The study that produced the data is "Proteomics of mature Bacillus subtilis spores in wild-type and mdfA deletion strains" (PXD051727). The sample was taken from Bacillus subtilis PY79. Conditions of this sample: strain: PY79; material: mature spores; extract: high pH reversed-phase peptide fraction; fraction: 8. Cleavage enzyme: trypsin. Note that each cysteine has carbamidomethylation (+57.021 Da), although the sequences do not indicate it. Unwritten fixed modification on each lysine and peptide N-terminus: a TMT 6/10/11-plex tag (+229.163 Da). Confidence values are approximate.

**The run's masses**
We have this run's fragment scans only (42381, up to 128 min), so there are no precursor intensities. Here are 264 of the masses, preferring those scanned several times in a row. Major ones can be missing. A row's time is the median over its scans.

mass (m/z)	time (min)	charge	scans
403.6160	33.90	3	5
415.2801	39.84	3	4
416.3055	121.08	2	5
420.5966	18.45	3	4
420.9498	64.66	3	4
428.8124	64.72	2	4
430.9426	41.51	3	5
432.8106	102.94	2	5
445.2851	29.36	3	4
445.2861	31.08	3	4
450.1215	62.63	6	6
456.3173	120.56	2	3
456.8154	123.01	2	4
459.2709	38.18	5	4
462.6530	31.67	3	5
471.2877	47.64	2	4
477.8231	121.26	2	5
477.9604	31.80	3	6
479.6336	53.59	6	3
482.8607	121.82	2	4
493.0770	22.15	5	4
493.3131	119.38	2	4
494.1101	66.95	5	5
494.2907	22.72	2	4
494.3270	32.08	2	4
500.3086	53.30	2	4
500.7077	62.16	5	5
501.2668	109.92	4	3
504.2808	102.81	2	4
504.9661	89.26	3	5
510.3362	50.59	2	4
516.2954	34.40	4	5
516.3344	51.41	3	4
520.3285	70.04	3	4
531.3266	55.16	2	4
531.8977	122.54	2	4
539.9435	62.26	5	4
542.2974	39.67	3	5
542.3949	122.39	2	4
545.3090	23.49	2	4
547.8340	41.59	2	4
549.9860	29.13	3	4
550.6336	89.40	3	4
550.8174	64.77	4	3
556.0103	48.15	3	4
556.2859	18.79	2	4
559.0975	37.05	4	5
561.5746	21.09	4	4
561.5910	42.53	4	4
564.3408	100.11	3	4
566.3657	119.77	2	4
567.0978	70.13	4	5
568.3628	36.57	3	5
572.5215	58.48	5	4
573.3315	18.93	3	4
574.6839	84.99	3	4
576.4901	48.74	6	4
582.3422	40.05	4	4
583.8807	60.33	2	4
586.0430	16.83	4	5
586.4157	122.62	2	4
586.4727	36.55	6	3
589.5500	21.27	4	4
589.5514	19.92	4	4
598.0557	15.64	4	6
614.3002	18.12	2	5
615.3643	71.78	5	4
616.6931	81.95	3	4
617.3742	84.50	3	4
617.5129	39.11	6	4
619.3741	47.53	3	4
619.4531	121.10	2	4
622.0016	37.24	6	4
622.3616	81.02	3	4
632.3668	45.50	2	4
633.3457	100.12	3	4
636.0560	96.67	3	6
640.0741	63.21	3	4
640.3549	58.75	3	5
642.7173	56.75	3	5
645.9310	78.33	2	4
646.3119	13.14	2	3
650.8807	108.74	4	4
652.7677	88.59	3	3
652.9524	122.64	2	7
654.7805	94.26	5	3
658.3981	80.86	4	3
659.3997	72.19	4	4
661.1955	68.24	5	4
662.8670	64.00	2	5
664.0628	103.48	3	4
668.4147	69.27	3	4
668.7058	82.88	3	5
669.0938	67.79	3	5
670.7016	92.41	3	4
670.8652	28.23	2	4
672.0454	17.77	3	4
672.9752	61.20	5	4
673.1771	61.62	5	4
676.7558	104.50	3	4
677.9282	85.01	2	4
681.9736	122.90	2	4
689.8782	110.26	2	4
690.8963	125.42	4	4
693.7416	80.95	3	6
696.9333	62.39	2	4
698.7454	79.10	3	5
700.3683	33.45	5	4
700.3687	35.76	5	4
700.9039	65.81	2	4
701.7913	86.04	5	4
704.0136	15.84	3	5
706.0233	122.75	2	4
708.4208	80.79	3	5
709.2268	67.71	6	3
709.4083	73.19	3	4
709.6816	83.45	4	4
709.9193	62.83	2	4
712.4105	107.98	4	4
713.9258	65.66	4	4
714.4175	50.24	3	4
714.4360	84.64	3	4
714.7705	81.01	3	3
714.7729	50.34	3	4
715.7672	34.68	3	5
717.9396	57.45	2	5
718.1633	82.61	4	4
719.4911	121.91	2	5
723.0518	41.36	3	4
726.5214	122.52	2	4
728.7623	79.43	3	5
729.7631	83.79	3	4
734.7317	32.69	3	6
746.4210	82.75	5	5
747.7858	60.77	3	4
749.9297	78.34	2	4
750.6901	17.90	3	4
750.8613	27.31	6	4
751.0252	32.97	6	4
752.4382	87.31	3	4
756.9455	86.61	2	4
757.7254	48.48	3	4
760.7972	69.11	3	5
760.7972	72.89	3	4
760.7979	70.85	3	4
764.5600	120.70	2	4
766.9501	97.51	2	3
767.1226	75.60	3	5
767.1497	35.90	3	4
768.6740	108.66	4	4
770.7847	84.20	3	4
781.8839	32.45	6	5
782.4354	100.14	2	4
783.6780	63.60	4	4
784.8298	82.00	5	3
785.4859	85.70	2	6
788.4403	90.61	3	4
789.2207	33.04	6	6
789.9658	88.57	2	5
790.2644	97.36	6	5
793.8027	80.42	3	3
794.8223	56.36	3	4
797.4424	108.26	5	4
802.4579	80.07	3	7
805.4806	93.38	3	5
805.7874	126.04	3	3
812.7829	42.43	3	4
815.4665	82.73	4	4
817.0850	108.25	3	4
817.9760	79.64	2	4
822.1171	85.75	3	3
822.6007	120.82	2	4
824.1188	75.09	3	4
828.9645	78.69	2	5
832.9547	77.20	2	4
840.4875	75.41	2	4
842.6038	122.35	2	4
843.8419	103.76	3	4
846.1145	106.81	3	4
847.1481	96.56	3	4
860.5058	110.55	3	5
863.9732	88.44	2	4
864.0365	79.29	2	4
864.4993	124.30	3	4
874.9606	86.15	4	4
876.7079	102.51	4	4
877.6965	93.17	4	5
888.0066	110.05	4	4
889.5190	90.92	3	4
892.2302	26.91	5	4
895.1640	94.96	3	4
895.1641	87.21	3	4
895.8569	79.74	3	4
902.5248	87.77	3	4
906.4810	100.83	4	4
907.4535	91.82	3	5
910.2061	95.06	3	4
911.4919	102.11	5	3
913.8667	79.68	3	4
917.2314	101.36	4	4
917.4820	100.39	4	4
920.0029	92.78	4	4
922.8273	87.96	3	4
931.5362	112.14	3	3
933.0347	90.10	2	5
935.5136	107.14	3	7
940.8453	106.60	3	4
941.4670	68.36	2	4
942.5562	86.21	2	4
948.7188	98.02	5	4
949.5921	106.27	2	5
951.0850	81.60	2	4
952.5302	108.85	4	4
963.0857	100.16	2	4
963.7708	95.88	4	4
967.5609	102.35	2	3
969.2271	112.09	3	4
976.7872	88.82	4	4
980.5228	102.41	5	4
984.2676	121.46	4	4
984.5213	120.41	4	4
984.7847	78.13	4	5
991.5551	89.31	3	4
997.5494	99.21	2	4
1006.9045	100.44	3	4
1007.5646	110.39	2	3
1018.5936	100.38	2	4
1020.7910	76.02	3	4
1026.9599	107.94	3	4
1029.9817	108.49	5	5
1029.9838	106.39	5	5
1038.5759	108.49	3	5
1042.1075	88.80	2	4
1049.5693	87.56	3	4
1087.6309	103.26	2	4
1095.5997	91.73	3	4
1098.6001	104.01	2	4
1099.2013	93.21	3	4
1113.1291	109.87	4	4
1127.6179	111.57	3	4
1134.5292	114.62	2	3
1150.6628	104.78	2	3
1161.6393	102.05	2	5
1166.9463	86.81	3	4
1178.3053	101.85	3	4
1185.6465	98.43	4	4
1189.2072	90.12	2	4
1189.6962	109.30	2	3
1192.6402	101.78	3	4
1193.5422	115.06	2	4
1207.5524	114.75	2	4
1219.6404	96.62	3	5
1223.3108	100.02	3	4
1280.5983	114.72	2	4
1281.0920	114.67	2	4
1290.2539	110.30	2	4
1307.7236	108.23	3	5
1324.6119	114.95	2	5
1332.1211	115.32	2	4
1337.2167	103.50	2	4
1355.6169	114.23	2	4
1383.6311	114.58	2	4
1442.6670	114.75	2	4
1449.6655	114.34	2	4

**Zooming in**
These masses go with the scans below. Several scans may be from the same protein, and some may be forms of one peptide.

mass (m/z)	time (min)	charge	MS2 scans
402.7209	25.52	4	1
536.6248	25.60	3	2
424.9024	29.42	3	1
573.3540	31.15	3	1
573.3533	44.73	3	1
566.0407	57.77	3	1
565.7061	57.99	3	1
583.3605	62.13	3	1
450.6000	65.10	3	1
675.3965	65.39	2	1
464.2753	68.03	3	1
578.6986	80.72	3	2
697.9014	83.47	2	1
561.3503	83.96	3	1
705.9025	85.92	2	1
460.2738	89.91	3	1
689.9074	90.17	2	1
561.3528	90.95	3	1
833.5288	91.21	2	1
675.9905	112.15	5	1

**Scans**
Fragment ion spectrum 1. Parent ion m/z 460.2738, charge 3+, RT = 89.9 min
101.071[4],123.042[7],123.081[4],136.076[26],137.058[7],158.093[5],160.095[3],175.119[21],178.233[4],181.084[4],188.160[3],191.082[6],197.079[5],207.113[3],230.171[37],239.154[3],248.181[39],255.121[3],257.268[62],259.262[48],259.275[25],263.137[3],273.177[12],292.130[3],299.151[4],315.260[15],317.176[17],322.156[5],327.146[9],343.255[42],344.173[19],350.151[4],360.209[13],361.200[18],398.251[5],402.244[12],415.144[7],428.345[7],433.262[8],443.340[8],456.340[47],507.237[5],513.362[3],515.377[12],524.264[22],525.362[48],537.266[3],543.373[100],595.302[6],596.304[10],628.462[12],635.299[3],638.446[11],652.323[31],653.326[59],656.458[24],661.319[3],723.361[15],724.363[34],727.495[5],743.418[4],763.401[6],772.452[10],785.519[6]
Leading candidate: LLSLAGAYWR
P(correct): 99%
Runners-up: n/a
From: Threonine--tRNA ligase 1 (thrS, P18255)
Ion assignments:
101.071[4] ?,123.042[7] ?,123.081[4] ?,136.076[26] Imm-Y,137.058[7] ?,158.093[5] y1-NH3,160.095[3] ?,175.119[21] y1,178.233[4] ?,181.084[4] ?,188.160[3] ?,191.082[6] ?,197.079[5] ?,207.113[3] ?,230.171[37] whole tag,239.154[3] ?,248.181[39] ?,255.121[3] ?,257.268[62] ?,259.262[48] ?,259.275[25] ?,263.137[3] ?,273.177[12] ?,292.130[3] int. GAY,299.151[4] ?,315.260[15] a1,317.176[17] ?,322.156[5] int. YW-CO,327.146[9] ?,343.255[42] b1,344.173[19] y2-NH3,350.151[4] int. YW,360.209[13] ?,361.200[18] y2,398.251[5] ?,402.244[12] ?,415.144[7] ?,428.345[7] a2,433.262[8] ?,443.340[8] ?,456.340[47] b2,507.237[5] y3-NH3,513.362[3] ?,515.377[12] a3,524.264[22] y3,525.362[48] b3-H2O,537.266[3] ?,543.373[100] b3,595.302[6] y4,596.304[10] ?,628.462[12] a4,635.299[3] y5-NH3,638.446[11] b4-H2O,652.323[31] y5,653.326[59] ?,656.458[24] b4,661.319[3] ?,723.361[15] y6,724.363[34] ?,727.495[5] b5,743.418[4] ?,763.401[6] ?,772.452[10] ?,785.519[6] ?

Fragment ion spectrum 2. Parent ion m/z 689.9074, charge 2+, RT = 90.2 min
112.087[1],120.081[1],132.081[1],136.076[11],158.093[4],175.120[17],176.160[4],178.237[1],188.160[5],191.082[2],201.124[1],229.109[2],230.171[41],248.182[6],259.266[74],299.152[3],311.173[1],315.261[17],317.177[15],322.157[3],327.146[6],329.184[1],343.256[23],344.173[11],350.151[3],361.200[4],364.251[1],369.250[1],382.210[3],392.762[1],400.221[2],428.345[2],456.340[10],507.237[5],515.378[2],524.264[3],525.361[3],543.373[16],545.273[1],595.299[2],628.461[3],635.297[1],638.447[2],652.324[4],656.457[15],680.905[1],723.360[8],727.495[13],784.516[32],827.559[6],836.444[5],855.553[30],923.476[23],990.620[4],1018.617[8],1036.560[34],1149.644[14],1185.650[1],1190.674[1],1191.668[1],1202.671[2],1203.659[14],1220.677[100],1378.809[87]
Same neutral mass as scan 1, in a different charge state and at about the same time. Shared peaks include scan 1's b4, b5, y1, y2, y3, y4, y5 and y6.
Leading candidate: LLSLAGAYWR
P(correct): 99%
Runners-up: n/a
From: Threonine--tRNA ligase 1 (thrS, P18255)
Ion assignments:
112.087[1] Imm-R-NH3,120.081[1] ?,132.081[1] ?,136.076[11] Imm-Y,158.093[4] y1-NH3,175.120[17] y1,176.160[4] ?,178.237[1] ?,188.160[5] ?,191.082[2] ?,201.124[1] int. LS,229.109[2] ?,230.171[41] whole tag,248.182[6] ?,259.266[74] ?,299.152[3] ?,311.173[1] ?,315.261[17] a1,317.177[15] ?,322.157[3] int. YW-CO,327.146[6] ?,329.184[1] int. SLAG,343.256[23] b1,344.173[11] y2-NH3,350.151[3] int. YW,361.200[4] y2,364.251[1] ?,369.250[1] ?,382.210[3] ?,392.762[1] ?,400.221[2] ?,428.345[2] a2,456.340[10] b2,507.237[5] y3-NH3,515.378[2] a3,524.264[3] y3,525.361[3] b3-H2O,543.373[16] b3,545.273[1] ?,595.299[2] y4,628.461[3] a4,635.297[1] y5-NH3,638.447[2] b4-H2O,652.324[4] y5,656.457[15] b4,680.905[1] prec-H2O^2,723.360[8] y6,727.495[13] b5,784.516[32] b6,827.559[6] a7,836.444[5] y7,855.553[30] b7,923.476[23] y8,990.620[4] a8,1018.617[8] b8,1036.560[34] y9,1149.644[14] ?,1185.650[1] ?,1190.674[1] ?,1191.668[1] ?,1202.671[2] ?,1203.659[14] ?,1220.677[100] ?,1378.809[87] prec

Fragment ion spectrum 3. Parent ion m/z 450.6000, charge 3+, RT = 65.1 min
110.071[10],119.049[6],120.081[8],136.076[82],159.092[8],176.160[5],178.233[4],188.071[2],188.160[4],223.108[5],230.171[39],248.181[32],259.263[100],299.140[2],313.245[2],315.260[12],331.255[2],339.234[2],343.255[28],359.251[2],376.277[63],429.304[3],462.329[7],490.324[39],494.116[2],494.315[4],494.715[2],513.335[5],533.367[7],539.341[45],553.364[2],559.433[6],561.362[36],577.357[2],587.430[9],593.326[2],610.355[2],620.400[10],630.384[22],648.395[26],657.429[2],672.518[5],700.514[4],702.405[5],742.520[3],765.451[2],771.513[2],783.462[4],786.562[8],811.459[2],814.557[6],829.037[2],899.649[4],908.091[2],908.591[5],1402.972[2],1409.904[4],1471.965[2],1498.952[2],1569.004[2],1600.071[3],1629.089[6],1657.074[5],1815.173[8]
Leading candidate: LFASYYK
P(correct): 99%
Runners-up: n/a
From: Glutamate-1-semialdehyde 2,1-aminomutase (hemL, P30949)
Ion assignments:
110.071[10] ?,119.049[6] ?,120.081[8] Imm-F,136.076[82] Imm-Y,159.092[8] ?,176.160[5] ?,178.233[4] ?,188.071[2] ?,188.160[4] ?,223.108[5] ?,230.171[39] whole tag,248.181[32] ?,259.263[100] ?,299.140[2] ?,313.245[2] ?,315.260[12] a1,331.255[2] ?,339.234[2] ?,343.255[28] b1,359.251[2] y1-NH3,376.277[63] y1,429.304[3] ?,462.329[7] a2,490.324[39] b2,494.116[2] ?,494.315[4] ?,494.715[2] ?,513.335[5] ?,533.367[7] a3,539.341[45] y2,553.364[2] ?,559.433[6] ?,561.362[36] b3,577.357[2] ?,587.430[9] ?,593.326[2] ?,610.355[2] ?,620.400[10] a4,630.384[22] b4-H2O,648.395[26] b4,657.429[2] ?,672.518[5] ?,700.514[4] ?,702.405[5] y3,742.520[3] ?,765.451[2] ?,771.513[2] ?,783.462[4] a5,786.562[8] ?,811.459[2] b5,814.557[6] ?,829.037[2] ?,899.649[4] ?,908.091[2] ?,908.591[5] ?,1402.972[2] ?,1409.904[4] ?,1471.965[2] ?,1498.952[2] ?,1569.004[2] ?,1600.071[3] ?,1629.089[6] ?,1657.074[5] ?,1815.173[8] ?

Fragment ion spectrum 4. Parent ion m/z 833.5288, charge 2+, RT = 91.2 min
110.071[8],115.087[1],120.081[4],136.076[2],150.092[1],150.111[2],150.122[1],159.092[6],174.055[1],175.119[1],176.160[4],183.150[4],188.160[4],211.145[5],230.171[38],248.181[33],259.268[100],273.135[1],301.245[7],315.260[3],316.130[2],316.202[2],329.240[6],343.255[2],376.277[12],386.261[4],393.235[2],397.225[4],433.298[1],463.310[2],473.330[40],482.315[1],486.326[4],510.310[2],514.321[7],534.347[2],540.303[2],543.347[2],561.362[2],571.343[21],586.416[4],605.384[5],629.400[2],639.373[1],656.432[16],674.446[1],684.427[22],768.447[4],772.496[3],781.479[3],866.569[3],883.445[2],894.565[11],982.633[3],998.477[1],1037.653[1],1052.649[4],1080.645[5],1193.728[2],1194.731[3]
Leading candidate: VGQGLPLWLPK
P(correct): 99%
Runners-up: n/a
From: Threonine--tRNA ligase 1 (thrS, P18255)
Ion assignments:
110.071[8] ?,115.087[1] ?,120.081[4] ?,136.076[2] ?,150.092[1] ?,150.111[2] ?,150.122[1] ?,159.092[6] Imm-W,174.055[1] ?,175.119[1] ?,176.160[4] ?,183.150[4] ?,188.160[4] ?,211.145[5] ?,230.171[38] whole tag,248.181[33] ?,259.268[100] ?,273.135[1] ?,301.245[7] a1,315.260[3] ?,316.130[2] ?,316.202[2] ?,329.240[6] b1,343.255[2] ?,376.277[12] y1,386.261[4] b2,393.235[2] ?,397.225[4] int. PLW,433.298[1] ?,463.310[2] ?,473.330[40] y2,482.315[1] ?,486.326[4] a3,510.310[2] int. LPLW,514.321[7] b3,534.347[2] ?,540.303[2] ?,543.347[2] a4,561.362[2] ?,571.343[21] b4,586.416[4] y3,605.384[5] ?,629.400[2] ?,639.373[1] ?,656.432[16] a5,674.446[1] ?,684.427[22] b5,768.447[4] ?,772.496[3] y4,781.479[3] b6,866.569[3] a7,883.445[2] ?,894.565[11] b7,982.633[3] y6,998.477[1] ?,1037.653[1] ?,1052.649[4] a8,1080.645[5] b8,1193.728[2] b9,1194.731[3] b9 isotope

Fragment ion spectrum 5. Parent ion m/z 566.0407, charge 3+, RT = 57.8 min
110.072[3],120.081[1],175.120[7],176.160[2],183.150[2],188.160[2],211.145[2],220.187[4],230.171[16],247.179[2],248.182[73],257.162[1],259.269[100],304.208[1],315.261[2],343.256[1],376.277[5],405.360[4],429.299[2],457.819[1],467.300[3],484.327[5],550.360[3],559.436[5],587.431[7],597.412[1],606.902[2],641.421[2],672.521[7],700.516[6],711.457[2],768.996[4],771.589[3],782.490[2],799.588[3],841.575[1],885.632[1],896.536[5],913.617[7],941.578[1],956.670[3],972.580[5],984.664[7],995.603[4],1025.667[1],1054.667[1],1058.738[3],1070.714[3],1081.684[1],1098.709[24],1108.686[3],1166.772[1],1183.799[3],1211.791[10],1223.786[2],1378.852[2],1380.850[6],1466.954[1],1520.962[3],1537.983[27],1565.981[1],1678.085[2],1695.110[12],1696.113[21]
Leading candidate: KIVNANLPIVR at M+1
P(correct): 99%
Runners-up: n/a
From: Threonine--tRNA ligase 1 (thrS, P18255)
Ion assignments:
110.072[3] ?,120.081[1] ?,175.120[7] y1,176.160[2] ?,183.150[2] ?,188.160[2] ?,211.145[2] ?,220.187[4] ?,230.171[16] whole tag,247.179[2] ?,248.182[73] ?,257.162[1] y2-NH3,259.269[100] ?,304.208[1] ?,315.261[2] ?,343.256[1] ?,376.277[5] ?,405.360[4] ?,429.299[2] ?,457.819[1] ?,467.300[3] y4-NH3,484.327[5] y4,550.360[3] ?,559.436[5] a1,587.431[7] b1,597.412[1] y5,606.902[2] ?,641.421[2] ?,672.521[7] a2,700.516[6] b2,711.457[2] y6,768.996[4] ?,771.589[3] a3,782.490[2] y7,799.588[3] b3,841.575[1] ?,885.632[1] ?,896.536[5] y8,913.617[7] ?,941.578[1] ?,956.670[3] a5,972.580[5] ?,984.664[7] b5,995.603[4] y9,1025.667[1] ?,1054.667[1] ?,1058.738[3] ?,1070.714[3] a6,1081.684[1] b6-NH3,1098.709[24] b6,1108.686[3] y10,1166.772[1] ?,1183.799[3] a7,1211.791[10] b7,1223.786[2] ?,1378.852[2] ?,1380.850[6] ?,1466.954[1] ?,1520.962[3] ?,1537.983[27] ?,1565.981[1] ?,1678.085[2] ?,1695.110[12] prec,1696.113[21] prec isotope

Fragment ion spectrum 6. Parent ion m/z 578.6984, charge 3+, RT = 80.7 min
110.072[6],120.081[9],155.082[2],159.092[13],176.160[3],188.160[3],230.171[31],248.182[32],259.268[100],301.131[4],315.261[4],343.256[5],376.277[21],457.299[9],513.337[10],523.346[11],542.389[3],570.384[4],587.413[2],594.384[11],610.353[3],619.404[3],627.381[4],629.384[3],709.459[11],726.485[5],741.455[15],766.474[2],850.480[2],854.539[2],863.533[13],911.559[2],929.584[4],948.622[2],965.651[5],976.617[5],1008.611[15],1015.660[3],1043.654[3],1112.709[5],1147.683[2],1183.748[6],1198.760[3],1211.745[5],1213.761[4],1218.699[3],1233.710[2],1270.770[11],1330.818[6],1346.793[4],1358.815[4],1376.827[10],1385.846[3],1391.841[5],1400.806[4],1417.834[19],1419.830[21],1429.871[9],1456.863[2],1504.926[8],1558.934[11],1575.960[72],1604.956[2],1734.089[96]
Leading candidate: LNIRPGIFAFK
P(correct): 99%
Runners-up: n/a
From: Na(+)/H(+) antiporter subunit E (mrpE, Q7WY60)
Ion assignments:
110.072[6] ?,120.081[9] Imm-F,155.082[2] ?,159.092[13] ?,176.160[3] ?,188.160[3] ?,230.171[31] whole tag,248.182[32] ?,259.268[100] ?,301.131[4] ?,315.261[4] a1,343.256[5] b1,376.277[21] y1,457.299[9] b2,513.337[10] ?,523.346[11] y2,542.389[3] a3,570.384[4] b3,587.413[2] ?,594.384[11] y3,610.353[3] ?,619.404[3] ?,627.381[4] ?,629.384[3] ?,709.459[11] b4-NH3,726.485[5] b4,741.455[15] y4,766.474[2] ?,850.480[2] ?,854.539[2] y5,863.533[13] b6-NH3,911.559[2] y6,929.584[4] ?,948.622[2] ?,965.651[5] ?,976.617[5] b7-NH3,1008.611[15] y7,1015.660[3] ?,1043.654[3] ?,1112.709[5] ?,1147.683[2] y8-NH3,1183.748[6] a9,1198.760[3] ?,1211.745[5] b9,1213.761[4] ?,1218.699[3] ?,1233.710[2] ?,1270.770[11] ?,1330.818[6] a10,1346.793[4] ?,1358.815[4] b10,1376.827[10] ?,1385.846[3] ?,1391.841[5] y10,1400.806[4] ?,1417.834[19] ?,1419.830[21] ?,1429.871[9] ?,1456.863[2] ?,1504.926[8] ?,1558.934[11] ?,1575.960[72] ?,1604.956[2] ?,1734.089[96] prec

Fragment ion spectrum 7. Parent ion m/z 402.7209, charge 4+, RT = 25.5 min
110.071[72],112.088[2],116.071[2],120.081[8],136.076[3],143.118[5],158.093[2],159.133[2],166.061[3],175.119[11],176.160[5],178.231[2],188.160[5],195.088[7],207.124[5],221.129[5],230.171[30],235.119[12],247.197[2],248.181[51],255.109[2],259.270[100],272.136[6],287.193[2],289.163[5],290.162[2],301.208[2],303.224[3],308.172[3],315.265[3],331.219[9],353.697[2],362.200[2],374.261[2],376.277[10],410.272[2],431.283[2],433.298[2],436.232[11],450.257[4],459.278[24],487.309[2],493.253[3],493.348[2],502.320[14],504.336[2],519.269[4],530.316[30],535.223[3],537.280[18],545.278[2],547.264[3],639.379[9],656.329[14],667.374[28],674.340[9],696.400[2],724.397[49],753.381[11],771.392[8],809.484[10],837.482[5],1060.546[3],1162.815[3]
Leading candidate: TAGAHGIPHTFNR
P(correct): 99%
Runners-up: n/a
From: Glutamate-1-semialdehyde 2,1-aminomutase (hemL, P30949)
Ion assignments:
110.071[72] Imm-H,112.088[2] Imm-R-NH3,116.071[2] ?,120.081[8] Imm-F,136.076[3] ?,143.118[5] ?,158.093[2] y1-NH3,159.133[2] ?,166.061[3] ?,175.119[11] y1,176.160[5] ?,178.231[2] ?,188.160[5] ?,195.088[7] int. HG,207.124[5] int. PH-CO,221.129[5] ?,230.171[30] whole tag,235.119[12] int. PH,247.197[2] ?,248.181[51] ?,255.109[2] ?,259.270[100] ?,272.136[6] y2-NH3,287.193[2] ?,289.163[5] y2,290.162[2] ?,301.208[2] ?,303.224[3] a1,308.172[3] int. HGI,315.265[3] ?,331.219[9] b1,353.697[2] b6-H2O^2,362.200[2] ?,374.261[2] a2,376.277[10] ?,410.272[2] ?,431.283[2] a3,433.298[2] ?,436.232[11] y3,450.257[4] ?,459.278[24] b3,487.309[2] ?,493.253[3] ?,493.348[2] ?,502.320[14] a4,504.336[2] ?,519.269[4] y4-H2O,530.316[30] b4,535.223[3] ?,537.280[18] y4,545.278[2] ?,547.264[3] ?,639.379[9] a5,656.329[14] y5-H2O,667.374[28] b5,674.340[9] y5,696.400[2] a6,724.397[49] b6,753.381[11] y6-H2O,771.392[8] y6,809.484[10] a7,837.482[5] b7,1060.546[3] y9-H2O,1162.815[3] ?

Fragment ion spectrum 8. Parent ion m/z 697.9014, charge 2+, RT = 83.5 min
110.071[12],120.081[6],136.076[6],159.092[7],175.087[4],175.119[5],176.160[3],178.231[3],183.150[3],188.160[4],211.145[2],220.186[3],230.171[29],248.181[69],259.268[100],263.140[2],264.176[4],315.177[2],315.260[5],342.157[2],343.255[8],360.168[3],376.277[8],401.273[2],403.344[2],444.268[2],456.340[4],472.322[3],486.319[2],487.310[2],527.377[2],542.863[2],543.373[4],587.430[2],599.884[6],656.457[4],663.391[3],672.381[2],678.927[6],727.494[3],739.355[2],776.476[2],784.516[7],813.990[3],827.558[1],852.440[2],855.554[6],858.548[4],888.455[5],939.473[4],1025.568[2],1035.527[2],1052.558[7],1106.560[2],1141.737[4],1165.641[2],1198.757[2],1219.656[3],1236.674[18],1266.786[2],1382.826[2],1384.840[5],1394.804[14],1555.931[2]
Against scan 2, the neutral mass is about 15.99 Da heavier. Recurring here: that scan's b1, b2, b3, b4, b5, b6, b7 and y1. Moved by the same mass: scan 2's y6 to 739.355, y7 to 852.440, y8 to 939.473, y9 to 1052.558.
Leading candidate: LLSLAGAYW[Oxidation]R
P(correct): 75%
Runners-up: other, probability 25%
From: Threonine--tRNA ligase 1 (thrS, P18255), if the peptide is right
Ion assignments:
110.071[12] ?,120.081[6] ?,136.076[6] Imm-Y,159.092[7] Imm-W,175.087[4] ?,175.119[5] y1,176.160[3] ?,178.231[3] ?,183.150[3] ?,188.160[4] ?,211.145[2] ?,220.186[3] ?,230.171[29] whole tag,248.181[69] ?,259.268[100] ?,263.140[2] ?,264.176[4] ?,315.177[2] ?,315.260[5] a1,342.157[2] ?,343.255[8] b1,360.168[3] y2-NH3,376.277[8] ?,401.273[2] ?,403.344[2] ?,444.268[2] ?,456.340[4] b2,472.322[3] ?,486.319[2] ?,487.310[2] ?,527.377[2] ?,542.863[2] ?,543.373[4] b3,587.430[2] ?,599.884[6] ?,656.457[4] b4,663.391[3] ?,672.381[2] ?,678.927[6] ?,727.494[3] b5,739.355[2] y6,776.476[2] ?,784.516[7] b6,813.990[3] ?,827.558[1] a7,852.440[2] y7,855.554[6] b7,858.548[4] ?,888.455[5] ?,939.473[4] y8,1025.568[2] ?,1035.527[2] y9-NH3,1052.558[7] y9,1106.560[2] ?,1141.737[4] ?,1165.641[2] ?,1198.757[2] ?,1219.656[3] ?,1236.674[18] ?,1266.786[2] ?,1382.826[2] ?,1384.840[5] ?,1394.804[14] prec,1555.931[2] ?

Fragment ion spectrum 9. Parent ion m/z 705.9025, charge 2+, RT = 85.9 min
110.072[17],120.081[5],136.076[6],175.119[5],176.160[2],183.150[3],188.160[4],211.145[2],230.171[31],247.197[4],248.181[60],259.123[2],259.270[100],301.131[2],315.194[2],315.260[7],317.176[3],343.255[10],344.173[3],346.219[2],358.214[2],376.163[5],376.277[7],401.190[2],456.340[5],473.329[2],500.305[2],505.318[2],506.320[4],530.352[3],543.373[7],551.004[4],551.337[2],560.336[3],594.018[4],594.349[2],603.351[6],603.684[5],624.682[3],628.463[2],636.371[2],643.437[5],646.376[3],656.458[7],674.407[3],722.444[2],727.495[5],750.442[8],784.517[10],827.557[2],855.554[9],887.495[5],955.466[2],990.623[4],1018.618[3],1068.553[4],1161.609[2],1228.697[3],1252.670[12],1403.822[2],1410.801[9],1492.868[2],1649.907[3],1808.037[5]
Against scan 2, the neutral mass is about 31.99 Da heavier. Recurring here: that scan's b2, b3, b4, b5, b6, b7, b8 and y1. Moved by the same mass: that scan's y8 to 955.466, y9 to 1068.553.
Leading candidate: LLSLAGAYW[Dioxidation]R
P(correct): 90%
Runners-up: n/a
From: Threonine--tRNA ligase 1 (thrS, P18255)
Ion assignments:
110.072[17] ?,120.081[5] ?,136.076[6] Imm-Y,175.119[5] y1,176.160[2] ?,183.150[3] ?,188.160[4] ?,211.145[2] ?,230.171[31] whole tag,247.197[4] ?,248.181[60] ?,259.123[2] ?,259.270[100] ?,301.131[2] ?,315.194[2] ?,315.260[7] a1,317.176[3] ?,343.255[10] b1,344.173[3] ?,346.219[2] ?,358.214[2] ?,376.163[5] y2-NH3,376.277[7] ?,401.190[2] ?,456.340[5] b2,473.329[2] ?,500.305[2] ?,505.318[2] ?,506.320[4] ?,530.352[3] ?,543.373[7] b3,551.004[4] ?,551.337[2] ?,560.336[3] ?,594.018[4] ?,594.349[2] ?,603.351[6] ?,603.684[5] ?,624.682[3] ?,628.463[2] a4,636.371[2] ?,643.437[5] ?,646.376[3] ?,656.458[7] b4,674.407[3] ?,722.444[2] ?,727.495[5] b5,750.442[8] ?,784.517[10] b6,827.557[2] a7,855.554[9] b7,887.495[5] ?,955.466[2] y8,990.623[4] a8,1018.618[3] b8,1068.553[4] y9,1161.609[2] ?,1228.697[3] ?,1252.670[12] ?,1403.822[2] ?,1410.801[9] prec,1492.868[2] ?,1649.907[3] ?,1808.037[5] ?

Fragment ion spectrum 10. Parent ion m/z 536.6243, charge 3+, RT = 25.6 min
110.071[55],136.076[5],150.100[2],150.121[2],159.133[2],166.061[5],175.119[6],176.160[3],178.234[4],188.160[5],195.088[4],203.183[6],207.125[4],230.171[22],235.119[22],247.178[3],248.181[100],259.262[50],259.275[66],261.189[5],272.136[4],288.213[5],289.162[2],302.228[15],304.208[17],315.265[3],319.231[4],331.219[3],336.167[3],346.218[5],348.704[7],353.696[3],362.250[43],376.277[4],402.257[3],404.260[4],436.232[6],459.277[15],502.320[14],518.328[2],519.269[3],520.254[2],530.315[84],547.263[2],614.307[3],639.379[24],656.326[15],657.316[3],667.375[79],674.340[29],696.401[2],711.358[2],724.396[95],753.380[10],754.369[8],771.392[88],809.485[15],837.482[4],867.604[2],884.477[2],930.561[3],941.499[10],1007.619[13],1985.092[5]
The same neutral mass as scan 7, in a different charge state and at about the same time. Recurring here: scan 7's b5, b6, b7, y1, y2, y3, y5 and y6.
Leading candidate: TAGAHGIPHTFNR
P(correct): 99%
Runners-up: n/a
From: Glutamate-1-semialdehyde 2,1-aminomutase (hemL, P30949)
Ion assignments:
110.071[55] Imm-H,136.076[5] ?,150.100[2] ?,150.121[2] ?,159.133[2] ?,166.061[5] ?,175.119[6] y1,176.160[3] ?,178.234[4] ?,188.160[5] ?,195.088[4] int. HG,203.183[6] ?,207.125[4] int. PH-CO,230.171[22] whole tag,235.119[22] int. PH,247.178[3] ?,248.181[100] ?,259.262[50] ?,259.275[66] ?,261.189[5] ?,272.136[4] y2-NH3,288.213[5] ?,289.162[2] y2,302.228[15] ?,304.208[17] ?,315.265[3] ?,319.231[4] ?,331.219[3] b1,336.167[3] int. PHT,346.218[5] ?,348.704[7] ?,353.696[3] b6-H2O^2,362.250[43] ?,376.277[4] ?,402.257[3] b2,404.260[4] ?,436.232[6] y3,459.277[15] b3,502.320[14] a4,518.328[2] ?,519.269[3] y4-H2O,520.254[2] y4-NH3,530.315[84] b4,547.263[2] ?,614.307[3] ?,639.379[24] a5,656.326[15] y5-H2O,657.316[3] y5-NH3,667.375[79] b5,674.340[29] y5,696.401[2] a6,711.358[2] ?,724.396[95] b6,753.380[10] y6-H2O,754.369[8] y6-NH3,771.392[88] y6,809.485[15] a7,837.482[4] b7,867.604[2] ?,884.477[2] y7,930.561[3] ?,941.499[10] y8,1007.619[13] ?,1985.092[5] ?

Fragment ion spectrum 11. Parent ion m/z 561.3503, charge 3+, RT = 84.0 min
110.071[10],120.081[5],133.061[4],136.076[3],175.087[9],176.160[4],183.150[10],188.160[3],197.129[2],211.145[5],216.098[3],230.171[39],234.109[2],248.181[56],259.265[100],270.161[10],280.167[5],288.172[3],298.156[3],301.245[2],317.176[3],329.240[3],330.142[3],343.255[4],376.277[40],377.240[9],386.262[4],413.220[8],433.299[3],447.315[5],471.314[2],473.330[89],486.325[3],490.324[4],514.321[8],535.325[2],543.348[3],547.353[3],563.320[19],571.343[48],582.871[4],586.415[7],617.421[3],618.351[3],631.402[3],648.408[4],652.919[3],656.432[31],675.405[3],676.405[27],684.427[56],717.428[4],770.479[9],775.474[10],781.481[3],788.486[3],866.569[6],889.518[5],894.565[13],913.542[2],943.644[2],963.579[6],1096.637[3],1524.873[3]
Relative to scan 4, this peptide measures about 15.99 Da heavier. Recurring here: scan 4's b3, b4, b5, b6, b7, y1, y2 and y3. Moved by the same mass: scan 4's b8 to 1096.637, y4 to 788.486.
Leading candidate: VGQGLPLW[Oxidation]LPK
P(correct): 90%
Runners-up: n/a
From: Threonine--tRNA ligase 1 (thrS, P18255)
Ion assignments:
110.071[10] ?,120.081[5] ?,133.061[4] ?,136.076[3] ?,175.087[9] ?,176.160[4] ?,183.150[10] ?,188.160[3] ?,197.129[2] ?,211.145[5] ?,216.098[3] ?,230.171[39] whole tag,234.109[2] ?,248.181[56] ?,259.265[100] ?,270.161[10] ?,280.167[5] ?,288.172[3] ?,298.156[3] ?,301.245[2] a1,317.176[3] ?,329.240[3] b1,330.142[3] ?,343.255[4] ?,376.277[40] y1,377.240[9] ?,386.262[4] b2,413.220[8] int. PLW[Oxidation],433.299[3] ?,447.315[5] ?,471.314[2] ?,473.330[89] y2,486.325[3] a3,490.324[4] ?,514.321[8] b3,535.325[2] ?,543.348[3] a4,547.353[3] ?,563.320[19] ?,571.343[48] b4,582.871[4] ?,586.415[7] y3,617.421[3] ?,618.351[3] ?,631.402[3] ?,648.408[4] ?,652.919[3] ?,656.432[31] a5,675.405[3] ?,676.405[27] ?,684.427[56] b5,717.428[4] ?,770.479[9] y4-H2O,775.474[10] ?,781.481[3] b6,788.486[3] y4,866.569[6] a7,889.518[5] ?,894.565[13] b7,913.542[2] ?,943.644[2] ?,963.579[6] ?,1096.637[3] b8,1524.873[3] ?

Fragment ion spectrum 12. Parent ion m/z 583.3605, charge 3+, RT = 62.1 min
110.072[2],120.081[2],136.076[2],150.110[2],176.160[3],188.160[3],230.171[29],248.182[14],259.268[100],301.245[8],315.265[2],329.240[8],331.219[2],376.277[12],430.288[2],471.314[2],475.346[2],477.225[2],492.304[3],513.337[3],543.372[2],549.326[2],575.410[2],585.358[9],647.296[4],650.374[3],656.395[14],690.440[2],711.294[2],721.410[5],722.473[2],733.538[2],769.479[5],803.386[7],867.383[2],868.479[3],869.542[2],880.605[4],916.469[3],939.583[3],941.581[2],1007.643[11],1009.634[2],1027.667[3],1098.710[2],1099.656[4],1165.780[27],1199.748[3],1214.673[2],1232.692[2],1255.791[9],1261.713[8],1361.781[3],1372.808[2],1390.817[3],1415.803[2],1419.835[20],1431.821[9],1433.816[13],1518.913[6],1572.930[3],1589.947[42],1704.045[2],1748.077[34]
Leading candidate: VYGTAFFKK
P(correct): 99%
Runners-up: n/a
From: Threonine--tRNA ligase 1 (thrS, P18255)
Ion assignments:
110.072[2] ?,120.081[2] Imm-F,136.076[2] Imm-Y,150.110[2] ?,176.160[3] ?,188.160[3] ?,230.171[29] whole tag,248.182[14] ?,259.268[100] ?,301.245[8] a1,315.265[2] ?,329.240[8] b1,331.219[2] ?,376.277[12] y1,430.288[2] ?,471.314[2] ?,475.346[2] ?,477.225[2] ?,492.304[3] b2,513.337[3] ?,543.372[2] ?,549.326[2] b3,575.410[2] ?,585.358[9] ?,647.296[4] ?,650.374[3] b4,656.395[14] ?,690.440[2] ?,711.294[2] ?,721.410[5] b5,722.473[2] ?,733.538[2] y2,769.479[5] ?,803.386[7] ?,867.383[2] ?,868.479[3] b6,869.542[2] ?,880.605[4] y3,916.469[3] ?,939.583[3] ?,941.581[2] ?,1007.643[11] ?,1009.634[2] ?,1027.667[3] y4,1098.710[2] y5,1099.656[4] ?,1165.780[27] ?,1199.748[3] ?,1214.673[2] ?,1232.692[2] ?,1255.791[9] ?,1261.713[8] ?,1361.781[3] ?,1372.808[2] b8,1390.817[3] ?,1415.803[2] ?,1419.835[20] y8,1431.821[9] ?,1433.816[13] ?,1518.913[6] ?,1572.930[3] ?,1589.947[42] ?,1704.045[2] ?,1748.077[34] prec
Likely also present: LGANAILGVSM[Oxidation]ACAR, 3+, precursor 583.65. Ions: 471.314 -> b3 | 477.225 -> y4 | 585.358 -> b4 | 656.395 -> b5 | 711.294 -> y6 | 769.479 -> b6 | 867.383 -> y8 | 939.583 -> b8

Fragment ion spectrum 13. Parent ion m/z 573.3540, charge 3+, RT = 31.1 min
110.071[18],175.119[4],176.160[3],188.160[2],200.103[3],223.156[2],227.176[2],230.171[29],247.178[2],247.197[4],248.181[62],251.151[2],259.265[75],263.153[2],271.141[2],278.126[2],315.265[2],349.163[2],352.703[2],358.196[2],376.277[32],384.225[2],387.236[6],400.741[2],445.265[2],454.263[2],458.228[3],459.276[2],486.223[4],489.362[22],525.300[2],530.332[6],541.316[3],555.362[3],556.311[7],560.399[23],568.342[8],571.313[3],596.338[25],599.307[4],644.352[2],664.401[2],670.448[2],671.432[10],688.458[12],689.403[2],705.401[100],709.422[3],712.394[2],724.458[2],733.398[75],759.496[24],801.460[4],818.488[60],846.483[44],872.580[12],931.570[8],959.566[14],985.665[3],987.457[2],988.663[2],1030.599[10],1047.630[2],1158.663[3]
Leading candidate: HSAAHLLAQAIK
P(correct): 99%
Runners-up: n/a
From: Threonine--tRNA ligase 1 (thrS, P18255)
Ion assignments:
110.071[18] Imm-H,175.119[4] ?,176.160[3] ?,188.160[2] ?,200.103[3] int. AQ,223.156[2] int. HL-CO,227.176[2] int. LL,230.171[29] whole tag,247.178[2] ?,247.197[4] ?,248.181[62] ?,251.151[2] int. HL,259.265[75] ?,263.153[2] b3^2,271.141[2] int. AQA,278.126[2] ?,315.265[2] ?,349.163[2] ?,352.703[2] ?,358.196[2] b5-H2O^2,376.277[32] y1,384.225[2] int. LAQA,387.236[6] ?,400.741[2] ?,445.265[2] ?,454.263[2] b2,458.228[3] ?,459.276[2] ?,486.223[4] ?,489.362[22] y2,525.300[2] b3,530.332[6] ?,541.316[3] ?,555.362[3] ?,556.311[7] ?,560.399[23] y3,568.342[8] a4,571.313[3] ?,596.338[25] b4,599.307[4] ?,644.352[2] ?,664.401[2] ?,670.448[2] y4-H2O,671.432[10] y4-NH3,688.458[12] y4,689.403[2] ?,705.401[100] a5,709.422[3] ?,712.394[2] ?,724.458[2] ?,733.398[75] b5,759.496[24] y5,801.460[4] ?,818.488[60] a6,846.483[44] b6,872.580[12] y6,931.570[8] a7,959.566[14] b7,985.665[3] y7,987.457[2] ?,988.663[2] ?,1030.599[10] b8,1047.630[2] ?,1158.663[3] b9

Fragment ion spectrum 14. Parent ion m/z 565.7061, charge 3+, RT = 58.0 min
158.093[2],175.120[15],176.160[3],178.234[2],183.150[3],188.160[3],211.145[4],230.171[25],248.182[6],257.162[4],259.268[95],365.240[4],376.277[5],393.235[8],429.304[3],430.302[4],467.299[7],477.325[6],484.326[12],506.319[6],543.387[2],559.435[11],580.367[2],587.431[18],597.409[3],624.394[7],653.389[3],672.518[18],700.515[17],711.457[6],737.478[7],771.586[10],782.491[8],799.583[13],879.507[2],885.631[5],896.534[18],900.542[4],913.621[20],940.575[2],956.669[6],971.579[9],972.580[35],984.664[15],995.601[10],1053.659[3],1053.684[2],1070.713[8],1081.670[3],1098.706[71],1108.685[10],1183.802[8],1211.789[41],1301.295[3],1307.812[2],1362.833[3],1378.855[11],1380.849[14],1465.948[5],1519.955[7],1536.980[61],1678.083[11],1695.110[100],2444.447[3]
Leading candidate: KIVNANLPIVR
P(correct): 99%
Runners-up: n/a
From: Threonine--tRNA ligase 1 (thrS, P18255)
Ion assignments:
158.093[2] y1-NH3,175.120[15] y1,176.160[3] ?,178.234[2] ?,183.150[3] int. LP-CO,188.160[3] ?,211.145[4] int. LP,230.171[25] whole tag,248.182[6] ?,257.162[4] y2-NH3,259.268[95] ?,365.240[4] ?,376.277[5] ?,393.235[8] ?,429.304[3] ?,430.302[4] ?,467.299[7] y4-NH3,477.325[6] ?,484.326[12] y4,506.319[6] ?,543.387[2] ?,559.435[11] a1,580.367[2] ?,587.431[18] b1,597.409[3] y5,624.394[7] ?,653.389[3] ?,672.518[18] a2,700.515[17] b2,711.457[6] y6,737.478[7] ?,771.586[10] a3,782.491[8] y7,799.583[13] b3,879.507[2] y8-NH3,885.631[5] a4,896.534[18] y8,900.542[4] ?,913.621[20] b4,940.575[2] ?,956.669[6] a5,971.579[9] ?,972.580[35] ?,984.664[15] b5,995.601[10] y9,1053.659[3] ?,1053.684[2] ?,1070.713[8] a6,1081.670[3] ?,1098.706[71] b6,1108.685[10] y10,1183.802[8] a7,1211.789[41] b7,1301.295[3] ?,1307.812[2] ?,1362.833[3] ?,1378.855[11] ?,1380.849[14] ?,1465.948[5] ?,1519.955[7] ?,1536.980[61] ?,1678.083[11] ?,1695.110[100] prec,2444.447[3] ?

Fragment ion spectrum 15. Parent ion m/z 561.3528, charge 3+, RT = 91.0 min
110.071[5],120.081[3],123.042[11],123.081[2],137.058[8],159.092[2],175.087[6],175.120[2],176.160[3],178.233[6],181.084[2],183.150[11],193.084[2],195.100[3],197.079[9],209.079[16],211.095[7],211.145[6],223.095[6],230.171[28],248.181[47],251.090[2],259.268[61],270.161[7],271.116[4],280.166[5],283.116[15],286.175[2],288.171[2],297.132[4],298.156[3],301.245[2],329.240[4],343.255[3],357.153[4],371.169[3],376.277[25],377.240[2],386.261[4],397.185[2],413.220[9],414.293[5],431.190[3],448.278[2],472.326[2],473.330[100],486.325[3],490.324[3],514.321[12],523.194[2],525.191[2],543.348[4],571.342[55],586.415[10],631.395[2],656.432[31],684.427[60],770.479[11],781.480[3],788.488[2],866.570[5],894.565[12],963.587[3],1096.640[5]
The same precursor as scan 11, but 7 min later. The peaks in common include that scan's b5, b6, b7, b8, y1, y2, y3 and y4.
Leading candidate: VGQGLPLW[Oxidation]LPK
P(correct): 90%
Runners-up: n/a
From: Threonine--tRNA ligase 1 (thrS, P18255)
Ion assignments:
110.071[5] ?,120.081[3] ?,123.042[11] ?,123.081[2] ?,137.058[8] ?,159.092[2] Imm-W,175.087[6] ?,175.120[2] ?,176.160[3] ?,178.233[6] ?,181.084[2] ?,183.150[11] int. LP-CO,193.084[2] ?,195.100[3] ?,197.079[9] ?,209.079[16] ?,211.095[7] ?,211.145[6] int. LP,223.095[6] ?,230.171[28] whole tag,248.181[47] ?,251.090[2] ?,259.268[61] ?,270.161[7] ?,271.116[4] ?,280.166[5] ?,283.116[15] ?,286.175[2] ?,288.171[2] ?,297.132[4] ?,298.156[3] ?,301.245[2] a1,329.240[4] b1,343.255[3] ?,357.153[4] ?,371.169[3] ?,376.277[25] y1,377.240[2] ?,386.261[4] b2,397.185[2] ?,413.220[9] int. PLW[Oxidation],414.293[5] ?,431.190[3] ?,448.278[2] ?,472.326[2] ?,473.330[100] y2,486.325[3] a3,490.324[3] ?,514.321[12] b3,523.194[2] ?,525.191[2] ?,543.348[4] a4,571.342[55] b4,586.415[10] y3,631.395[2] ?,656.432[31] a5,684.427[60] b5,770.479[11] y4-H2O,781.480[3] b6,788.488[2] y4,866.570[5] a7,894.565[12] b7,963.587[3] ?,1096.640[5] b8

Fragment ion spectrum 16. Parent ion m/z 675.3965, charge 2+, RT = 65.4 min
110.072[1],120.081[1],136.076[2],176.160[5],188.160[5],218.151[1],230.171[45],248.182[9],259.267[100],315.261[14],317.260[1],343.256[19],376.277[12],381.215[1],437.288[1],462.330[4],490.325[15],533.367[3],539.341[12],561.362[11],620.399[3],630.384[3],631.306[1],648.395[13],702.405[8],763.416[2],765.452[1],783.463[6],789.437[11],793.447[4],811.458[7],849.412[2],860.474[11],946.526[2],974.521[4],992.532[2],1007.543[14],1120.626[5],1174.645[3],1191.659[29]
The same neutral mass as scan 3, at another charge and at about the same time. Recurring here: that scan's b1, b2, b3, b4, b5, y1, y2 and y3.
Leading candidate: LFASYYK
P(correct): 99%
Runners-up: n/a
From: Glutamate-1-semialdehyde 2,1-aminomutase (hemL, P30949)
Ion assignments:
110.072[1] ?,120.081[1] Imm-F,136.076[2] Imm-Y,176.160[5] ?,188.160[5] ?,218.151[1] ?,230.171[45] whole tag,248.182[9] ?,259.267[100] ?,315.261[14] a1,317.260[1] ?,343.256[19] b1,376.277[12] y1,381.215[1] ?,437.288[1] ?,462.330[4] a2,490.325[15] b2,533.367[3] a3,539.341[12] y2,561.362[11] b3,620.399[3] a4,630.384[3] b4-H2O,631.306[1] ?,648.395[13] b4,702.405[8] y3,763.416[2] ?,765.452[1] ?,783.463[6] a5,789.437[11] y4,793.447[4] b5-H2O,811.458[7] b5,849.412[2] ?,860.474[11] y5,946.526[2] a6,974.521[4] b6,992.532[2] ?,1007.543[14] y6,1120.626[5] ?,1174.645[3] ?,1191.659[29] ?

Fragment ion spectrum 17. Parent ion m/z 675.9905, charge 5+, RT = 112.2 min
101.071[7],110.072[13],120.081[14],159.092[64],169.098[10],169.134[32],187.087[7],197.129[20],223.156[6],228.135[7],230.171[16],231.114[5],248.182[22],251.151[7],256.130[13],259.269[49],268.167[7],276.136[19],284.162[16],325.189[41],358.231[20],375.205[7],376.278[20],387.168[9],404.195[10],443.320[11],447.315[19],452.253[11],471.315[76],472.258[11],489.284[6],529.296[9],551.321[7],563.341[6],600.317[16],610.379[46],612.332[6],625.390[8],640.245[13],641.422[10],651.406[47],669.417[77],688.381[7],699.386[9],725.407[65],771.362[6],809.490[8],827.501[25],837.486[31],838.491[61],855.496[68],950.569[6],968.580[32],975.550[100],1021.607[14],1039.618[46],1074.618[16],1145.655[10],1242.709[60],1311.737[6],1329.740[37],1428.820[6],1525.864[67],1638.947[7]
Leading candidate: GALPTWLAPVQFQVIPVSPAVHLDYAK
P(correct): 99%
Runners-up: n/a
From: Threonine--tRNA ligase 1 (thrS, P18255)
Ion assignments:
101.071[7] Imm-Q,110.072[13] Imm-H,120.081[14] Imm-F,159.092[64] Imm-W,169.098[10] int. AP,169.134[32] int. PV-CO,187.087[7] ?,197.129[20] int. PV,223.156[6] int. HL-CO,228.135[7] int. VQ,230.171[16] whole tag,231.114[5] ?,248.182[22] ?,251.151[7] int. HL,256.130[13] int. SPA,259.269[49] ?,268.167[7] int. APV,276.136[19] int. QF,284.162[16] int. PVS,325.189[41] int. PVQ,358.231[20] b2,375.205[7] int. VQF,376.278[20] y1,387.168[9] ?,404.195[10] int. QFQ,443.320[11] a3,447.315[19] y2,452.253[11] int. PVSPA,471.315[76] b3,472.258[11] int. TWLA,489.284[6] ?,529.296[9] y7-NH3^2,551.321[7] int. PVSPAV,563.341[6] ?,600.317[16] int. PVQFQ,610.379[46] y3,612.332[6] ?,625.390[8] ?,640.245[13] ?,641.422[10] a5,651.406[47] b5-H2O,669.417[77] b5,688.381[7] ?,699.386[9] int. PVQFQV,725.407[65] y4,771.362[6] ?,809.490[8] ?,827.501[25] a6,837.486[31] b6-H2O,838.491[61] y5,855.496[68] b6,950.569[6] b7-H2O,968.580[32] b7,975.550[100] y6,1021.607[14] b8-H2O,1039.618[46] b8,1074.618[16] y7,1145.655[10] y8,1242.709[60] y9,1311.737[6] y10-H2O,1329.740[37] y10,1428.820[6] y11,1525.864[67] y12,1638.947[7] ?

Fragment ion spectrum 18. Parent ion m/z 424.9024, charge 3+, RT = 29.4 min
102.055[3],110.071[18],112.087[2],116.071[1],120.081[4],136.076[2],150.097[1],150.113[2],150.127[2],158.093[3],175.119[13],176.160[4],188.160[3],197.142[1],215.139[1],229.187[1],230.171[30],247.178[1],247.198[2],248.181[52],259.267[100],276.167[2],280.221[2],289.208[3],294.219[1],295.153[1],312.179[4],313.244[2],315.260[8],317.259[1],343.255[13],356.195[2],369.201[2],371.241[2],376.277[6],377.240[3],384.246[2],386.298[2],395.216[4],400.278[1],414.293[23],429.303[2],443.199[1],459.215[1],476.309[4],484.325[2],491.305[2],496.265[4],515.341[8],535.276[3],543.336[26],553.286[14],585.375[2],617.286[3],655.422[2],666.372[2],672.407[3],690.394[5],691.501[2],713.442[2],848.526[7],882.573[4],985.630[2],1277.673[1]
Leading candidate: IAELGTM[Oxidation]HR
P(correct): 99%
Runners-up: n/a
From: Threonine--tRNA ligase 1 (thrS, P18255)
Ion assignments:
102.055[3] Imm-E,110.071[18] Imm-H,112.087[2] Imm-R-NH3,116.071[1] ?,120.081[4] ?,136.076[2] ?,150.097[1] ?,150.113[2] ?,150.127[2] ?,158.093[3] y1-NH3,175.119[13] y1,176.160[4] ?,188.160[3] ?,197.142[1] ?,215.139[1] ?,229.187[1] ?,230.171[30] whole tag,247.178[1] ?,247.198[2] ?,248.181[52] ?,259.267[100] ?,276.167[2] ?,280.221[2] ?,289.208[3] ?,294.219[1] ?,295.153[1] y2-NH3,312.179[4] y2,313.244[2] ?,315.260[8] a1,317.259[1] ?,343.255[13] b1,356.195[2] ?,369.201[2] ?,371.241[2] ?,376.277[6] ?,377.240[3] ?,384.246[2] ?,386.298[2] a2,395.216[4] y3-CH4SO,400.278[1] ?,414.293[23] b2,429.303[2] ?,443.199[1] ?,459.215[1] y3,476.309[4] ?,484.325[2] ?,491.305[2] ?,496.265[4] y4-CH4SO,515.341[8] a3,535.276[3] ?,543.336[26] b3,553.286[14] y5-CH4SO,585.375[2] ?,617.286[3] y5,655.422[2] ?,666.372[2] y6-CH4SO,672.407[3] ?,690.394[5] ?,691.501[2] ?,713.442[2] b5,848.526[7] ?,882.573[4] ?,985.630[2] ?,1277.673[1] ?

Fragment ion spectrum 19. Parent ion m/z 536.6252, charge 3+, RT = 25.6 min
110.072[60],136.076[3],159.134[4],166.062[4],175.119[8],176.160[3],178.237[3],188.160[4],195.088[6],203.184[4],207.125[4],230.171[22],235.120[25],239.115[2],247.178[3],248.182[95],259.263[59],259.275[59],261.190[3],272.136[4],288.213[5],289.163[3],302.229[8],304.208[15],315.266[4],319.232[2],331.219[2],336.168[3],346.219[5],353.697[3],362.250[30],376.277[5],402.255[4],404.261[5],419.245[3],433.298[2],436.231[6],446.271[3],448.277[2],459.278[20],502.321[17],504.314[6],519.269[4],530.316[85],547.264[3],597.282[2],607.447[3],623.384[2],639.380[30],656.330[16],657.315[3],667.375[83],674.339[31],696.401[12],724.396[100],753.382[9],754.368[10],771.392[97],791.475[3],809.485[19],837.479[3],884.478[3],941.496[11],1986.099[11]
Same neutral mass as scan 7, in a different charge state and at about the same time. Shared peaks include that scan's b5, b6, b7, y1, y2, y3, y5 and y6.
Leading candidate: TAGAHGIPHTFNR
P(correct): 99%
Runners-up: n/a
From: Glutamate-1-semialdehyde 2,1-aminomutase (hemL, P30949)
Ion assignments:
110.072[60] Imm-H,136.076[3] ?,159.134[4] ?,166.062[4] ?,175.119[8] y1,176.160[3] ?,178.237[3] ?,188.160[4] ?,195.088[6] int. HG,203.184[4] ?,207.125[4] int. PH-CO,230.171[22] whole tag,235.120[25] int. PH,239.115[2] int. HT,247.178[3] ?,248.182[95] ?,259.263[59] ?,259.275[59] ?,261.190[3] ?,272.136[4] y2-NH3,288.213[5] ?,289.163[3] y2,302.229[8] ?,304.208[15] ?,315.266[4] ?,319.232[2] ?,331.219[2] b1,336.168[3] int. PHT,346.219[5] ?,353.697[3] b6-H2O^2,362.250[30] ?,376.277[5] ?,402.255[4] b2,404.261[5] ?,419.245[3] b7^2,433.298[2] ?,436.231[6] y3,446.271[3] ?,448.277[2] ?,459.278[20] b3,502.321[17] a4,504.314[6] ?,519.269[4] y4-H2O,530.316[85] b4,547.264[3] ?,597.282[2] int. PHTFN,607.447[3] ?,623.384[2] ?,639.380[30] a5,656.330[16] y5-H2O,657.315[3] y5-NH3,667.375[83] b5,674.339[31] y5,696.401[12] a6,724.396[100] b6,753.382[9] y6-H2O,754.368[10] y6-NH3,771.392[97] y6,791.475[3] ?,809.485[19] a7,837.479[3] b7,884.478[3] y7,941.496[11] y8,1986.099[11] ?

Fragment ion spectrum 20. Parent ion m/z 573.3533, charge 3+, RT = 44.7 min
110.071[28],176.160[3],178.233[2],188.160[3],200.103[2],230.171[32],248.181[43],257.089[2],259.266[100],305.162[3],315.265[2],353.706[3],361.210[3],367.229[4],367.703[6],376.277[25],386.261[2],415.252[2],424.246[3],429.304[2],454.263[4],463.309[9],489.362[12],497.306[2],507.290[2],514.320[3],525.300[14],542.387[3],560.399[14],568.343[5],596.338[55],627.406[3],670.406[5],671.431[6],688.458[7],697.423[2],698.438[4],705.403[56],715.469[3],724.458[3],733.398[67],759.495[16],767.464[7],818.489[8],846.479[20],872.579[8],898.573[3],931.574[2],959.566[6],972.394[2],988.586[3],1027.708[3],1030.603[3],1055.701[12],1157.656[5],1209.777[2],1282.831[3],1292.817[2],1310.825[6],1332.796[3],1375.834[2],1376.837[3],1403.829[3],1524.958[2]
Same precursor as scan 13, but 14 min later. The peaks in common include scan 13's b7, b8, y1, y2, y3, y4, y5 and y6.
Leading candidate: HSAAHLLAQAIK
P(correct): 99%
Runners-up: n/a
From: Threonine--tRNA ligase 1 (thrS, P18255)
Ion assignments:
110.071[28] Imm-H,176.160[3] ?,178.233[2] ?,188.160[3] ?,200.103[2] int. AQ,230.171[32] whole tag,248.181[43] ?,257.089[2] ?,259.266[100] ?,305.162[3] ?,315.265[2] ?,353.706[3] ?,361.210[3] ?,367.229[4] b1,367.703[6] ?,376.277[25] y1,386.261[2] ?,415.252[2] ?,424.246[3] ?,429.304[2] ?,454.263[4] b2,463.309[9] ?,489.362[12] y2,497.306[2] a3,507.290[2] b3-H2O,514.320[3] ?,525.300[14] b3,542.387[3] y3-H2O,560.399[14] y3,568.343[5] a4,596.338[55] b4,627.406[3] ?,670.406[5] ?,671.431[6] y4-NH3,688.458[7] y4,697.423[2] ?,698.438[4] ?,705.403[56] a5,715.469[3] ?,724.458[3] ?,733.398[67] b5,759.495[16] y5,767.464[7] ?,818.489[8] a6,846.479[20] b6,872.579[8] y6,898.573[3] ?,931.574[2] a7,959.566[6] b7,972.394[2] ?,988.586[3] ?,1027.708[3] ?,1030.603[3] b8,1055.701[12] ?,1157.656[5] ?,1209.777[2] ?,1282.831[3] ?,1292.817[2] ?,1310.825[6] ?,1332.796[3] ?,1375.834[2] ?,1376.837[3] ?,1403.829[3] ?,1524.958[2] ?

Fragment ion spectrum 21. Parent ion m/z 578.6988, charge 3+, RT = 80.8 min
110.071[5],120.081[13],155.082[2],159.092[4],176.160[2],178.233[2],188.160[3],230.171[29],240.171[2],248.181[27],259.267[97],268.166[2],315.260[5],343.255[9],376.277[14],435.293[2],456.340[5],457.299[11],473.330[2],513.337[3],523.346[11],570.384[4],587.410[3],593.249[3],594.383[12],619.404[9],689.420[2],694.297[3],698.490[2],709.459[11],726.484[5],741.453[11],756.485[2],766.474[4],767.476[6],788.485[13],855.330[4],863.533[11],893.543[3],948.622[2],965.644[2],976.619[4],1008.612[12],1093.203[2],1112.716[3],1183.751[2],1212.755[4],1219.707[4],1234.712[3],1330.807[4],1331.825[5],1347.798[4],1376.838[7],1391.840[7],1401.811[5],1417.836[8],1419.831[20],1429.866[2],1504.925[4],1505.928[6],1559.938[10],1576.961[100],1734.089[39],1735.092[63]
The same precursor as scan 6 and at about the same time. Recurring here: scan 6's b3, b4, y1, y2, y3, y4, y7 and y10.
Leading candidate: LNIRPGIFAFK
P(correct): 99%
Runners-up: n/a
From: Na(+)/H(+) antiporter subunit E (mrpE, Q7WY60)
Ion assignments:
110.071[5] ?,120.081[13] Imm-F,155.082[2] ?,159.092[4] ?,176.160[2] ?,178.233[2] ?,188.160[3] ?,230.171[29] whole tag,240.171[2] ?,248.181[27] ?,259.267[97] ?,268.166[2] int. PGI,315.260[5] a1,343.255[9] b1,376.277[14] y1,435.293[2] ?,456.340[5] ?,457.299[11] b2,473.330[2] ?,513.337[3] ?,523.346[11] y2,570.384[4] b3,587.410[3] ?,593.249[3] ?,594.383[12] y3,619.404[9] ?,689.420[2] ?,694.297[3] ?,698.490[2] a4,709.459[11] b4-NH3,726.484[5] b4,741.453[11] y4,756.485[2] ?,766.474[4] ?,767.476[6] ?,788.485[13] ?,855.330[4] ?,863.533[11] b6-NH3,893.543[3] ?,948.622[2] ?,965.644[2] ?,976.619[4] b7-NH3,1008.612[12] y7,1093.203[2] ?,1112.716[3] ?,1183.751[2] ?,1212.755[4] ?,1219.707[4] ?,1234.712[3] ?,1330.807[4] ?,1331.825[5] ?,1347.798[4] ?,1376.838[7] ?,1391.840[7] y10,1401.811[5] ?,1417.836[8] ?,1419.831[20] ?,1429.866[2] ?,1504.925[4] ?,1505.928[6] ?,1559.938[10] ?,1576.961[100] ?,1734.089[39] prec,1735.092[63] prec isotope
Likely also present: IIYFLCTGNSCR, 3+, precursor 578.30. Ions: 456.340 -> b2 | 593.249 -> y5 | 619.404 -> b3 | 694.297 -> y6 | 766.474 -> b4

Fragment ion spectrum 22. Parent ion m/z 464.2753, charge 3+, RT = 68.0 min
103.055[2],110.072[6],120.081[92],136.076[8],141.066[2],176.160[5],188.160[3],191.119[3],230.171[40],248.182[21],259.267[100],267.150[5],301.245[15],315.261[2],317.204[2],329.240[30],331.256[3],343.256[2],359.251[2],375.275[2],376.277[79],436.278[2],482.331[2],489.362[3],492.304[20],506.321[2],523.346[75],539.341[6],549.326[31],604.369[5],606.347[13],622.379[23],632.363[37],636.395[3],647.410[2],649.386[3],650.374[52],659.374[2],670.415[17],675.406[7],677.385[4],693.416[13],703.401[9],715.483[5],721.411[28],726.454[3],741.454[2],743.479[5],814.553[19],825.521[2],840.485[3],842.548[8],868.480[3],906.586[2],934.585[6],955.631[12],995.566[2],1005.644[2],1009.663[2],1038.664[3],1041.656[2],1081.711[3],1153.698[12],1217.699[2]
Against scan 12, this peptide measures about 357.26 Da lighter. Shared peaks include that scan's b1, b2, b3, b4, b5, b6 and y1. Moved by the same mass: scan 12's y3 to 523.346 (y2 here), y4 to 670.415 (y3 here), y5 to 741.454 (y4 here).
Leading candidate: VYGTAFFK
P(correct): 99%
Runners-up: n/a
From: Threonine--tRNA ligase 1 (thrS, P18255)
Ion assignments:
103.055[2] ?,110.072[6] ?,120.081[92] Imm-F,136.076[8] Imm-Y,141.066[2] ?,176.160[5] ?,188.160[3] ?,191.119[3] ?,230.171[40] whole tag,248.182[21] ?,259.267[100] ?,267.150[5] ?,301.245[15] a1,315.261[2] ?,317.204[2] ?,329.240[30] b1,331.256[3] ?,343.256[2] ?,359.251[2] y1-NH3,375.275[2] ?,376.277[79] y1,436.278[2] ?,482.331[2] ?,489.362[3] ?,492.304[20] b2,506.321[2] y2-NH3,523.346[75] y2,539.341[6] ?,549.326[31] b3,604.369[5] ?,606.347[13] ?,622.379[23] a4,632.363[37] b4-H2O,636.395[3] ?,647.410[2] ?,649.386[3] ?,650.374[52] b4,659.374[2] ?,670.415[17] y3,675.406[7] ?,677.385[4] ?,693.416[13] a5,703.401[9] b5-H2O,715.483[5] ?,721.411[28] b5,726.454[3] ?,741.454[2] y4,743.479[5] ?,814.553[19] ?,825.521[2] ?,840.485[3] a6,842.548[8] ?,868.480[3] b6,906.586[2] ?,934.585[6] ?,955.631[12] ?,995.566[2] ?,1005.644[2] ?,1009.663[2] ?,1038.664[3] ?,1041.656[2] ?,1081.711[3] ?,1153.698[12] ?,1217.699[2] ?

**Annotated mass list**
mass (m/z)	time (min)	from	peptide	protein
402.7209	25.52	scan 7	TAGAHGIPHTFNR	hemL
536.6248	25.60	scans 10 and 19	TAGAHGIPHTFNR	hemL
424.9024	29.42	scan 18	IAELGTM[Oxidation]HR	thrS
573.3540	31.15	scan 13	HSAAHLLAQAIK	thrS
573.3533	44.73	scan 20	HSAAHLLAQAIK	thrS
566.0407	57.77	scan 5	KIVNANLPIVR at M+1	thrS
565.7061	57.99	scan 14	KIVNANLPIVR	thrS
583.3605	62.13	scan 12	VYGTAFFKK	thrS
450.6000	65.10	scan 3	LFASYYK	hemL
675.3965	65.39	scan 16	LFASYYK	hemL
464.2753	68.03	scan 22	VYGTAFFK	thrS
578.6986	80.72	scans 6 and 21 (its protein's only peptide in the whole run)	LNIRPGIFAFK	mrpE (rests on one peptide)
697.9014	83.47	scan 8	LLSLAGAYW[Oxidation]R (uncertain)	thrS, if the peptide is right
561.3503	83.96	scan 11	VGQGLPLW[Oxidation]LPK	thrS
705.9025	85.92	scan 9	LLSLAGAYW[Dioxidation]R	thrS
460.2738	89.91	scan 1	LLSLAGAYWR	thrS
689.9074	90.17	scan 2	LLSLAGAYWR	thrS
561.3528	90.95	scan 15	VGQGLPLW[Oxidation]LPK	thrS
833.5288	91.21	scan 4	VGQGLPLWLPK	thrS
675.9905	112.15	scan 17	GALPTWLAPVQFQVIPVSPAVHLDYAK	thrS

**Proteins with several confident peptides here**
- Scans 1, 2, 4, 5, 9, 11, 12, 13, 14, 15, 17, 18, 20 and 22: 8 peptides of Threonine--tRNA ligase 1 (thrS, P18255). These scans cover residues 76-87, 129-139, 200-209, 220-228, 262-272, 359-367 and 539-565 of its 643 residues. Scan 8 may belong here too.
- Scans 3, 7, 10, 16 and 19: 2 peptides of Glutamate-1-semialdehyde 2,1-aminomutase (hemL, P30949). These scans cover residues 340-352 and 379-385 of its 430 residues.